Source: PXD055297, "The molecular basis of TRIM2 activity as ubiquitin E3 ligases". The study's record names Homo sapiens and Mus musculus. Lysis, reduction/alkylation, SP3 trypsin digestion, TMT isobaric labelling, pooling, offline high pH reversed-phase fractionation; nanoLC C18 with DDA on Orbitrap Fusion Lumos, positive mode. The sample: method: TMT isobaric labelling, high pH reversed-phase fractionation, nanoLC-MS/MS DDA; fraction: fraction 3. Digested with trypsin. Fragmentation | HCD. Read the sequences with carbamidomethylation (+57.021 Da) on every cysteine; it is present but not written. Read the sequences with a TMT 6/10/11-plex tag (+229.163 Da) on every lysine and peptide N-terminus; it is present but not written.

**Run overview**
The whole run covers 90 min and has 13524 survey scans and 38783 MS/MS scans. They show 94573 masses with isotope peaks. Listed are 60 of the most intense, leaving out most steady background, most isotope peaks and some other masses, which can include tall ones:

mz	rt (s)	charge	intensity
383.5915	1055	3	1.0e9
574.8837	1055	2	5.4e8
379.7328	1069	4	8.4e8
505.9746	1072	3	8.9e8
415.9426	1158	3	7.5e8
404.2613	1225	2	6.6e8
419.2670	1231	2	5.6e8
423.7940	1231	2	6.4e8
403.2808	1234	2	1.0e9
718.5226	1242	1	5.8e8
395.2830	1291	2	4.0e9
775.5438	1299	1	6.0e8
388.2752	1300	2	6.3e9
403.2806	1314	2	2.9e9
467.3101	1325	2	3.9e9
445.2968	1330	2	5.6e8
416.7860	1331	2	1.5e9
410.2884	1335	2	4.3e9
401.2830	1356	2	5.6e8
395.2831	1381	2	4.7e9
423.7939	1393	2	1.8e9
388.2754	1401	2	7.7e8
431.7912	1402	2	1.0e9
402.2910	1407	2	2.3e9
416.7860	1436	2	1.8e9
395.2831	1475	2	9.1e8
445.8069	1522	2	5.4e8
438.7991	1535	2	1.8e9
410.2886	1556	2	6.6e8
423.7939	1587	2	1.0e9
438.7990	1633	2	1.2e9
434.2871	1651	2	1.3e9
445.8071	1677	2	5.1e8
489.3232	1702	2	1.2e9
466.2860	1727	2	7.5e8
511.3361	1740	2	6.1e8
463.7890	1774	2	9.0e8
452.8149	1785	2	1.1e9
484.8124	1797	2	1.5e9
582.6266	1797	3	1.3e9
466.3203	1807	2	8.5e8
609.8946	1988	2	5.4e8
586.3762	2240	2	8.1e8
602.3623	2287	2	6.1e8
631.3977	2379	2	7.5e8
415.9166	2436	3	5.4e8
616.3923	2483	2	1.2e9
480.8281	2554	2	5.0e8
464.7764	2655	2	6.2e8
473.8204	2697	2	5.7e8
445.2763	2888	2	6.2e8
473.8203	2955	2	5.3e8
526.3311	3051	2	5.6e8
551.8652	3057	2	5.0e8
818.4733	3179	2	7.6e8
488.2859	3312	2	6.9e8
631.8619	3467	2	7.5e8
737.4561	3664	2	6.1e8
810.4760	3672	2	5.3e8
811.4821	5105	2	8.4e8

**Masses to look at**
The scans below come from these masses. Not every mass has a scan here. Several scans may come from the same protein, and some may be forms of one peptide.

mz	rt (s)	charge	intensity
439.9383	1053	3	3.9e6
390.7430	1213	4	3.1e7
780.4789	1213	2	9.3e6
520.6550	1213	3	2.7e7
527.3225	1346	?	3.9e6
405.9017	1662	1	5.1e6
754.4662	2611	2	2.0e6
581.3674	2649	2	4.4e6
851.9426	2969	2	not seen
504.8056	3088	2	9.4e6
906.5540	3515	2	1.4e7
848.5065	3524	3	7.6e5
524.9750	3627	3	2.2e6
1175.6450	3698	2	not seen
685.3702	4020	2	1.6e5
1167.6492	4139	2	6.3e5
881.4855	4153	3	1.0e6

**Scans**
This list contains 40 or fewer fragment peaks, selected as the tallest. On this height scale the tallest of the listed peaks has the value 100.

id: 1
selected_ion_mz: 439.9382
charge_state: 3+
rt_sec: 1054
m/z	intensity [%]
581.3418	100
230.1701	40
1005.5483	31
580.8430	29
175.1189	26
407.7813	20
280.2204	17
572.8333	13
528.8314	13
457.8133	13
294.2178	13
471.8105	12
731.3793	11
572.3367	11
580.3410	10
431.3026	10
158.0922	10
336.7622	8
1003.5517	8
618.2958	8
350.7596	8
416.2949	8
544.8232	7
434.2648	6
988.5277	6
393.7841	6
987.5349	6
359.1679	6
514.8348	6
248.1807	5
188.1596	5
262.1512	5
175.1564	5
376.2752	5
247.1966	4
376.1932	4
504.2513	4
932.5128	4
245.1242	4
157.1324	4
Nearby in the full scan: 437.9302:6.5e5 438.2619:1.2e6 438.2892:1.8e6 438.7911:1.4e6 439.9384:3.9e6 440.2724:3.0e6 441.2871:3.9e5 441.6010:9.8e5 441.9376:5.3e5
Top candidate: KLNQNSR
Est. probability: 99%
Other possibilities: -
Peak identities:
| m/z | ion |
|---|---|
| 175.1189 | y(1) |
| 262.1512 | y(2) |
| 376.1932 | y(3) |
| 504.2513 | y(4) |
| 618.2958 | y(5) |
| 731.3793 | y(6) |
| 294.2178 | b(1)(2+) |
| 350.7596 | b(2)(2+) |
| 407.7813 | b(3)(2+) |
| 471.8105 | b(4)(2+) |
| 528.8314 | b(5)(2+) |
| 158.0922 | y(1)-NH3 |
| 245.1242 | y(2)-NH3 |
| 359.1679 | y(3)-NH3 |
| 434.2648 | prec-NH3(3+) |
| 230.1701 | cleaved tag |

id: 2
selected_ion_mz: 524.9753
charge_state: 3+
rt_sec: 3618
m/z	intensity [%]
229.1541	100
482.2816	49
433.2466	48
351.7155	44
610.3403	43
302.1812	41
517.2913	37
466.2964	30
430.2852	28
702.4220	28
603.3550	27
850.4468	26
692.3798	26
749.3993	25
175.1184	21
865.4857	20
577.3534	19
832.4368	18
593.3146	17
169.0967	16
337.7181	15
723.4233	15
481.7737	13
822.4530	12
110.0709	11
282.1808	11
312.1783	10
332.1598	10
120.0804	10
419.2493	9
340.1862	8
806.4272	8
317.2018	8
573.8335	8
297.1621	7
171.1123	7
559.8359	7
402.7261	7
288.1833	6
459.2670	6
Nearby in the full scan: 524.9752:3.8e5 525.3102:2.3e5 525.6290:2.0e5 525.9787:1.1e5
Top candidate: VHHVYPALPTPL
Est. probability: 99%
Other possibilities: -
Peak identities:
| m/z | ion |
|---|---|
| 229.1541 | y(2) |
| 466.2964 | b(2) |
| 603.3550 | b(3) |
| 302.1812 | b(3)(2+) |
| 702.4220 | b(4) |
| 351.7155 | b(4)(2+) |
| 865.4857 | b(5) |
| 433.2466 | b(5)(2+) |
| 481.7737 | b(6)(2+) |
| 517.2913 | b(7)(2+) |
| 573.8335 | b(8)(2+) |
| 169.0967 | internal-PA |
| 282.1808 | internal-PAL |
| 332.1598 | internal-YPA |
| 110.0709 | Imm-H |

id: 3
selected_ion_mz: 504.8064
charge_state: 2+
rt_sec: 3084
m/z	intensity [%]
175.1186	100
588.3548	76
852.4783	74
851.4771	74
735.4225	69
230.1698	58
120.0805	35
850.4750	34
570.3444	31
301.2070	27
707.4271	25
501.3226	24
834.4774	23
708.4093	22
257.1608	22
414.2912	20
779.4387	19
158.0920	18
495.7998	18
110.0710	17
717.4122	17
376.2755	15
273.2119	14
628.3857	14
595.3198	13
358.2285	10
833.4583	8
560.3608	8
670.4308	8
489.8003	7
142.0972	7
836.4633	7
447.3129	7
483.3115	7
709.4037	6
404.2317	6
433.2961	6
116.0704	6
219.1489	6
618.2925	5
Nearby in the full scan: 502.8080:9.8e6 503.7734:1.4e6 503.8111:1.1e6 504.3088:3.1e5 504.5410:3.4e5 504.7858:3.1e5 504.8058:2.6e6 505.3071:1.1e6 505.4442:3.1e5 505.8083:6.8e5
Top candidate: ALSSFVR
Est. probability: 99%
Other possibilities: -
Peak identities:
| m/z | ion |
|---|---|
| 175.1186 | y(1) |
| 595.3198 | y(5) |
| 708.4093 | y(6) |
| 301.2070 | b(1) |
| 414.2912 | b(2) |
| 501.3226 | b(3) |
| 588.3548 | b(4) |
| 735.4225 | b(5) |
| 158.0920 | y(1)-NH3 |
| 257.1608 | y(2)-NH3 |
| 404.2317 | y(3)-NH3 |
| 483.3115 | b(3)-H2O |
| 570.3444 | b(4)-H2O |
| 717.4122 | b(5)-H2O |
| 273.2119 | a(1) |
| 560.3608 | a(4) |
| 707.4271 | a(5) |
| 495.7998 | prec-H2O(2+) |
| 120.0805 | Imm-F |
| 230.1698 | cleaved tag |

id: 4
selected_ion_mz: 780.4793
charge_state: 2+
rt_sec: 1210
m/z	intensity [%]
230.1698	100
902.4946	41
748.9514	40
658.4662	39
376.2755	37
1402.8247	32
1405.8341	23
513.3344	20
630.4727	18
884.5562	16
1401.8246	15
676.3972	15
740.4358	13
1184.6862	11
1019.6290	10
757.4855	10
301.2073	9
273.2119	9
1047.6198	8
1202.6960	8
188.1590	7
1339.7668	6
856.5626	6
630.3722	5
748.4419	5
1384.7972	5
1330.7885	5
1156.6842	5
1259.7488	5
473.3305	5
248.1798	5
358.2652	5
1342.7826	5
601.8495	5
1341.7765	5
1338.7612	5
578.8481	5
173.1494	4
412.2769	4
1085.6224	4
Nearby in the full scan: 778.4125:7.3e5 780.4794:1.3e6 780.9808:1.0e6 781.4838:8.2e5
Top candidate: AKPEYHK
Est. probability: 98%
Other possibilities: -
Peak identities:
| m/z | ion |
|---|---|
| 376.2755 | y(1) |
| 513.3344 | y(2) |
| 676.3972 | y(3) |
| 902.4946 | y(5) |
| 1259.7488 | y(6) |
| 630.3722 | y(6)(2+) |
| 301.2073 | b(1) |
| 658.4662 | b(2) |
| 884.5562 | b(4) |
| 1047.6198 | b(5) |
| 1184.6862 | b(6) |
| 358.2652 | y(1)-H2O |
| 273.2119 | a(1) |
| 630.4727 | a(2) |
| 856.5626 | a(4) |
| 1019.6290 | a(5) |
| 1156.6842 | a(6) |
| 230.1698 | cleaved tag |

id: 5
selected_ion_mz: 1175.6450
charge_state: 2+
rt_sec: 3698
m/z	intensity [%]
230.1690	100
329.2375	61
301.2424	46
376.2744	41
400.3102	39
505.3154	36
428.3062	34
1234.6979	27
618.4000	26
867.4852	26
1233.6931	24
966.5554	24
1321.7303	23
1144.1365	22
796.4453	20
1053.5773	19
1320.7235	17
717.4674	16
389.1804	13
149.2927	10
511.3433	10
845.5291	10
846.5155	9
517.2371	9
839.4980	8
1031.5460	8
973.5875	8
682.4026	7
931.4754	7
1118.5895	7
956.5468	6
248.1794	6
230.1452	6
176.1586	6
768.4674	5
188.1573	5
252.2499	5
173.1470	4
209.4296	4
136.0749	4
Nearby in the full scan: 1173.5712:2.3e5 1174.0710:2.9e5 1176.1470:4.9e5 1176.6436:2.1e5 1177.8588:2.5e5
Top candidate: VVM[Oxidation]GNNAVSPYQQVIEK
Est. probability: 99%
Other possibilities: -
Peak identities:
| m/z | ion |
|---|---|
| 376.2744 | y(1) |
| 505.3154 | y(2) |
| 618.4000 | y(3) |
| 717.4674 | y(4) |
| 845.5291 | y(5) |
| 973.5875 | y(6) |
| 1233.6931 | y(8) |
| 1320.7235 | y(9) |
| 329.2375 | b(1) |
| 428.3062 | b(2) |
| 931.4754 | b(7) |
| 956.5468 | y(6)-NH3 |
| 511.3433 | b(3)-CH4SO |
| 682.4026 | b(5)-CH4SO |
| 796.4453 | b(6)-CH4SO |
| 867.4852 | b(7)-CH4SO |
| 966.5554 | b(8)-CH4SO |
| 301.2424 | a(1) |
| 400.3102 | a(2) |
| 389.1804 | internal-PYQ |
| 517.2371 | internal-PYQQ |
| 136.0749 | Imm-Y |
| 230.1690 | cleaved tag |
| 1234.6979 | y(8)+i |
| 1321.7303 | y(9)+i |

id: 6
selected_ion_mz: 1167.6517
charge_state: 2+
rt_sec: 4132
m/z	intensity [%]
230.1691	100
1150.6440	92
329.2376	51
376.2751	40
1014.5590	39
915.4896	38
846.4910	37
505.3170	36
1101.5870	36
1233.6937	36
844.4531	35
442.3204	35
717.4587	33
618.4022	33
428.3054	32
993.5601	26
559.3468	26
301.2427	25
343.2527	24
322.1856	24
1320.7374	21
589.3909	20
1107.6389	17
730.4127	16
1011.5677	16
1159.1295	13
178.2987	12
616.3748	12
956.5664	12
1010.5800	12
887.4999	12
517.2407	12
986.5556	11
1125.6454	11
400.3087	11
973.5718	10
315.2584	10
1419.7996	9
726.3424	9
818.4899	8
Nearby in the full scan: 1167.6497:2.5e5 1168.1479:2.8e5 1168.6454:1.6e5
Compared with scan 5, the neutral mass is about 15.99 Da lighter. Recurring here: scan 5's b(1), b(2), y(1), y(2), y(3), y(8) and y(9). Shifted by that mass: scan 5's b(7) to 915.4896.
Top candidate: VVMGNNAVSPYQQVIEK
Est. probability: 99%
Other possibilities: -
Peak identities:
| m/z | ion |
|---|---|
| 376.2751 | y(1) |
| 505.3170 | y(2) |
| 618.4022 | y(3) |
| 1233.6937 | y(8) |
| 1320.7374 | y(9) |
| 1419.7996 | y(10) |
| 329.2376 | b(1) |
| 428.3054 | b(2) |
| 559.3468 | b(3) |
| 730.4127 | b(5) |
| 844.4531 | b(6) |
| 915.4896 | b(7) |
| 1014.5590 | b(8) |
| 1101.5870 | b(9) |
| 956.5664 | y(6)-NH3 |
| 301.2427 | a(1) |
| 400.3087 | a(2) |
| 887.4999 | a(7) |
| 1159.1295 | prec-NH3(2+) |
| 517.2407 | internal-PYQQ |
| 230.1691 | cleaved tag |

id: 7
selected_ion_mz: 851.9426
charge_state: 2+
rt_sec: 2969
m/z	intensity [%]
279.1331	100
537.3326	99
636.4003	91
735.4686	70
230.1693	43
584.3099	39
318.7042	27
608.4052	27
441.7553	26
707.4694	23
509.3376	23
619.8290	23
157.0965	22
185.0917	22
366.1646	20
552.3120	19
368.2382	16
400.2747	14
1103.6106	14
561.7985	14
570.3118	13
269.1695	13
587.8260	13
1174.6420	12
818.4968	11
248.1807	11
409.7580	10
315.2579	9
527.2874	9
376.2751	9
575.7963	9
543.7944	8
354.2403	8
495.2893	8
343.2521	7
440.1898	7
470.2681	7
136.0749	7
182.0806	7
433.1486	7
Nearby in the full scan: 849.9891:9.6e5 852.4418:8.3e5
Top candidate: LGHVVM[Oxidation]GNNAVSPY
Est. probability: 99%
Other possibilities: -
Peak identities:
| m/z | ion |
|---|---|
| 182.0806 | y(1) |
| 279.1331 | y(2) |
| 366.1646 | y(3) |
| 343.2521 | b(1) |
| 400.2747 | b(2) |
| 537.3326 | b(3) |
| 636.4003 | b(4) |
| 735.4686 | b(5) |
| 470.2681 | b(7)(2+) |
| 527.2874 | b(8)(2+) |
| 584.3099 | b(9)(2+) |
| 619.8290 | b(10)(2+) |
| 1103.6106 | b(9)-CH4SO |
| 575.7963 | b(9)-NH3(2+) |
| 1174.6420 | b(10)-CH4SO |
| 315.2579 | a(1) |
| 509.3376 | a(3) |
| 608.4052 | a(4) |
| 707.4694 | a(5) |
| 157.0965 | internal-SP-CO |
| 185.0917 | internal-SP |
| 433.1486 | internal-M[Oxidation]GNN |
| 136.0749 | Imm-Y |
| 230.1693 | cleaved tag |

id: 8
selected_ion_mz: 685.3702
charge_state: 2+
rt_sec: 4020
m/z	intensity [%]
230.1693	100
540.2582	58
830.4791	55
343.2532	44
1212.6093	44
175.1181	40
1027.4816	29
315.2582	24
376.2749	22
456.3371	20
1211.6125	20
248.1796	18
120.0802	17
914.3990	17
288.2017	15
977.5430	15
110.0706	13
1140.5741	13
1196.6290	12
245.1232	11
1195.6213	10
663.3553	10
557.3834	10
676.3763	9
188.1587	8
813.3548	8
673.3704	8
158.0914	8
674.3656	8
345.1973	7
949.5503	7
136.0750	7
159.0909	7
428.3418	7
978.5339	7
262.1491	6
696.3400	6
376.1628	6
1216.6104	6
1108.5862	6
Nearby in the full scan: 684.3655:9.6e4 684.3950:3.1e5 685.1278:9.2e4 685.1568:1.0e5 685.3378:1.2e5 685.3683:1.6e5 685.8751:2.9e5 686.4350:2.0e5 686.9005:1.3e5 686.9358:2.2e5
Top candidate: LITTGDFMSR
Est. probability: 99%
Other possibilities: -
Peak identities:
| m/z | ion |
|---|---|
| 175.1181 | y(1) |
| 262.1491 | y(2) |
| 540.2582 | y(4) |
| 813.3548 | y(7) |
| 914.3990 | y(8) |
| 1027.4816 | y(9) |
| 343.2532 | b(1) |
| 456.3371 | b(2) |
| 557.3834 | b(3) |
| 830.4791 | b(6) |
| 977.5430 | b(7) |
| 1108.5862 | b(8) |
| 1195.6213 | b(9) |
| 158.0914 | y(1)-NH3 |
| 245.1232 | y(2)-NH3 |
| 376.1628 | y(3)-NH3 |
| 315.2582 | a(1) |
| 428.3418 | a(2) |
| 949.5503 | a(7) |
| 120.0802 | Imm-F |
| 230.1693 | cleaved tag |
| 1196.6290 | b(9)+i |

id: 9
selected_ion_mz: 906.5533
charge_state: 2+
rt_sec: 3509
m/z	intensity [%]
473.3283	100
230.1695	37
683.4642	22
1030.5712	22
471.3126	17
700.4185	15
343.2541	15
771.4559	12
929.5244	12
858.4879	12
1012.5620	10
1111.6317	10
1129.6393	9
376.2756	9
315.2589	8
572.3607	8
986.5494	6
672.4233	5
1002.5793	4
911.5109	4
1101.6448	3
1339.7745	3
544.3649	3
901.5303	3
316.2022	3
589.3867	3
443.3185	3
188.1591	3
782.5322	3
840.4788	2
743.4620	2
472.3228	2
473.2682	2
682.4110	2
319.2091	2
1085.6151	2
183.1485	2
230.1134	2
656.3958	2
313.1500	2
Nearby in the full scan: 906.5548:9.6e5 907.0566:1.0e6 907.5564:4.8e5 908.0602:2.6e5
Top candidate: LQTQASATVPIPK
Est. probability: 99%
Other possibilities: -
Peak identities:
| m/z | ion |
|---|---|
| 376.2756 | y(1) |
| 473.3283 | y(2) |
| 683.4642 | y(4) |
| 782.5322 | y(5) |
| 343.2541 | b(1) |
| 471.3126 | b(2) |
| 572.3607 | b(3) |
| 700.4185 | b(4) |
| 771.4559 | b(5) |
| 858.4879 | b(6) |
| 929.5244 | b(7) |
| 1030.5712 | b(8) |
| 1129.6393 | b(9) |
| 1339.7745 | b(11) |
| 682.4110 | b(4)-H2O |
| 840.4788 | b(6)-H2O |
| 911.5109 | b(7)-H2O |
| 1012.5620 | b(8)-H2O |
| 1111.6317 | b(9)-H2O |
| 315.2589 | a(1) |
| 443.3185 | a(2) |
| 544.3649 | a(3) |
| 672.4233 | a(4) |
| 743.4620 | a(5) |
| 901.5303 | a(7) |
| 1002.5793 | a(8) |
| 1101.6448 | a(9) |
| 230.1134 | internal-QT |
| 230.1695 | cleaved tag |

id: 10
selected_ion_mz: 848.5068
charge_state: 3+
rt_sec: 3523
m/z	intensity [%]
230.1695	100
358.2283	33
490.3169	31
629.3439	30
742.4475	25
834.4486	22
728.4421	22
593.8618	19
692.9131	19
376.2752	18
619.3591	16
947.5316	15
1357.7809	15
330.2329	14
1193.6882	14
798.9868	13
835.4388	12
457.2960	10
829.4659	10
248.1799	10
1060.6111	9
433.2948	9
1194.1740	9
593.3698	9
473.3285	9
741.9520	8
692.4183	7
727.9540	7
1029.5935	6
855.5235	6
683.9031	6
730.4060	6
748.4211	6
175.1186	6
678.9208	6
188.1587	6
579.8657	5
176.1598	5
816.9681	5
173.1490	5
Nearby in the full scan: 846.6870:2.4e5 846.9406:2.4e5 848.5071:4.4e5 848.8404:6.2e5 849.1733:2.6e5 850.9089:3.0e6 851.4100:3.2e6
Top candidate: QVGN[Deamidated]VTKPTVIISQEGGK
Est. probability: 95%
Other possibilities: -
Peak identities:
| m/z | ion |
|---|---|
| 376.2752 | y(1) |
| 433.2948 | y(2) |
| 490.3169 | y(3) |
| 619.3591 | y(4) |
| 834.4486 | y(6) |
| 947.5316 | y(7) |
| 1060.6111 | y(8) |
| 1357.7809 | y(11) |
| 358.2283 | b(1) |
| 457.2960 | b(2) |
| 629.3439 | b(4) |
| 829.4659 | b(6) |
| 593.8618 | b(7)(2+) |
| 692.9131 | b(9)(2+) |
| 742.4475 | b(10)(2+) |
| 798.9868 | b(11)(2+) |
| 855.5235 | b(12)(2+) |
| 683.9031 | b(9)-H2O(2+) |
| 330.2329 | a(1) |
| 230.1695 | cleaved tag |

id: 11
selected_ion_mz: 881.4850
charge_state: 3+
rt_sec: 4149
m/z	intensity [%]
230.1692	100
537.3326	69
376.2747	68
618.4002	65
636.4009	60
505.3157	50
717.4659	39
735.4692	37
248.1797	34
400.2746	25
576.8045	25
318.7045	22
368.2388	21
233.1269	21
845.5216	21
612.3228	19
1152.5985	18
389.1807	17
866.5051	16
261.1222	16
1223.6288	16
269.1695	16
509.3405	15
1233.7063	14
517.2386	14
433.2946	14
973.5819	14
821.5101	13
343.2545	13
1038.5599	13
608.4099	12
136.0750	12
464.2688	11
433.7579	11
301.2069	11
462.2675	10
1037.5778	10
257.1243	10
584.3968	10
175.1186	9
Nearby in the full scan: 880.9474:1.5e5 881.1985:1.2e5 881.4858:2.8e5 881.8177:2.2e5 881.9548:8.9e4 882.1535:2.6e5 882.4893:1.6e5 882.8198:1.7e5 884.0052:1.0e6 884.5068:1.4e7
Compared with scan 6, this peptide measures about 308.14 Da heavier. Recurring here: that scan's y(1), y(2), y(3) and y(8). Moved by the same mass: that scan's b(5) to 1038.5599 (b(8) here), b(6) to 1152.5985 (b(9) here), b(7) to 1223.6288 (b(10) here).
Top candidate: LGHVVMGN[Deamidated]NAVSPYQQVIEK
Est. probability: 50%
Other possibilities: LGHVVMGNN[Deamidated]AVSPYQQVIEK (prob. 50%)
The site of the modification is ambiguous.
Peak identities for the leading candidate:
| m/z | ion |
|---|---|
| 376.2747 | y(1) |
| 505.3157 | y(2) |
| 618.4002 | y(3) |
| 717.4659 | y(4) |
| 845.5216 | y(5) |
| 973.5819 | y(6) |
| 1233.7063 | y(8) |
| 343.2545 | b(1) |
| 400.2746 | b(2) |
| 537.3326 | b(3) |
| 269.1695 | b(3)(2+) |
| 636.4009 | b(4) |
| 318.7045 | b(4)(2+) |
| 735.4692 | b(5) |
| 368.2388 | b(5)(2+) |
| 866.5051 | b(6) |
| 433.7579 | b(6)(2+) |
| 462.2675 | b(7)(2+) |
| 1038.5599 | b(8) |
| 1152.5985 | b(9) |
| 576.8045 | b(9)(2+) |
| 1223.6288 | b(10) |
| 612.3228 | b(10)(2+) |
| 509.3405 | a(3) |
| 608.4099 | a(4) |
| 233.1269 | internal-PY-CO |
| 257.1243 | internal-QQ |
| 261.1222 | internal-PY |
| 389.1807 | internal-PYQ |
| 517.2386 | internal-PYQQ |
| 136.0750 | Imm-Y |
| 230.1692 | cleaved tag |

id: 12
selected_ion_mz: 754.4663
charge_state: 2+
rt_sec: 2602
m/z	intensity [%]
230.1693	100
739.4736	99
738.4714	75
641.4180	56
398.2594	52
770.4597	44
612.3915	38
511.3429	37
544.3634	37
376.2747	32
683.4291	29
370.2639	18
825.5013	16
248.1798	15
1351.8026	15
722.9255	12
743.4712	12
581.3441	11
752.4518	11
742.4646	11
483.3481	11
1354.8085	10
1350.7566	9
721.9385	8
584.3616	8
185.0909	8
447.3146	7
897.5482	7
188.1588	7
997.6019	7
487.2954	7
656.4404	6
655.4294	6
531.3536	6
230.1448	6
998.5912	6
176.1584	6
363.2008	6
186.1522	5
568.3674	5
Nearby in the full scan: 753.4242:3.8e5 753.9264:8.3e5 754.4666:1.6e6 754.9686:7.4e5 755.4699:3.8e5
Top candidate: PALTASPPPAK
Est. probability: 99%
Other possibilities: -
Peak identities:
| m/z | ion |
|---|---|
| 376.2747 | y(1) |
| 447.3146 | y(2) |
| 544.3634 | y(3) |
| 641.4180 | y(4) |
| 738.4714 | y(5) |
| 825.5013 | y(6) |
| 398.2594 | b(2) |
| 511.3429 | b(3) |
| 612.3915 | b(4) |
| 683.4291 | b(5) |
| 770.4597 | b(6) |
| 752.4518 | b(6)-H2O |
| 370.2639 | a(2) |
| 483.3481 | a(3) |
| 655.4294 | a(5) |
| 742.4646 | a(6) |
| 185.0909 | internal-SP |
| 363.2008 | internal-PPPA |
| 230.1693 | cleaved tag |

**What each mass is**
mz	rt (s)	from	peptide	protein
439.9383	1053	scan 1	KLNQNSR	Eif3e
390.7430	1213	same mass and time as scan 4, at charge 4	AKPEYHK	Hdlbp
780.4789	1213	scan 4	AKPEYHK	Hdlbp
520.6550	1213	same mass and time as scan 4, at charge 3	AKPEYHK	Hdlbp
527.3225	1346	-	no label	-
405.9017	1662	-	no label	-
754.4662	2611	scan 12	PALTASPPPAK	Pom121
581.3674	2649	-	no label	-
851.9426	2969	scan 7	LGHVVM[Oxidation]GNNAVSPY	Eif3e
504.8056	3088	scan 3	ALSSFVR	Pom121
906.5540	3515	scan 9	LQTQASATVPIPK	Hdlbp
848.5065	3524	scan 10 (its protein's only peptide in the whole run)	QVGN[Deamidated]VTKPTVIISQEGGK	Fabp7 (rests on one peptide)
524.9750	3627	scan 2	VHHVYPALPTPL	Pom121
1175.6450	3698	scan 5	VVM[Oxidation]GNNAVSPYQQVIEK	Eif3e
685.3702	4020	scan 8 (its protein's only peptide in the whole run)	LITTGDFMSR	Gtf2b (rests on one peptide)
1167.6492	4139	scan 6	VVMGNNAVSPYQQVIEK	Eif3e
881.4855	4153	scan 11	LGHVVMGN[Deamidated]NAVSPYQQVIEK (site uncertain)	Eif3e

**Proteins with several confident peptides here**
- Scans 1, 5, 6, 7 and 11: 4 peptides of Eukaryotic translation initiation factor 3 subunit E (Eif3e, P60229). These scans cover residues 388-407 and 425-431 of its 445 residues.
- Scans 2, 3 and 12: 3 peptides of Nuclear envelope pore membrane protein POM 121 (Pom121, Q8K3Z9). These scans cover residues 80-86, 94-104 and 169-180 of its 1200 residues.
- Scans 4 and 9: 2 peptides of Vigilin (Hdlbp, Q8VDJ3). These scans cover residues 147-159 and 734-740 of its 1268 residues.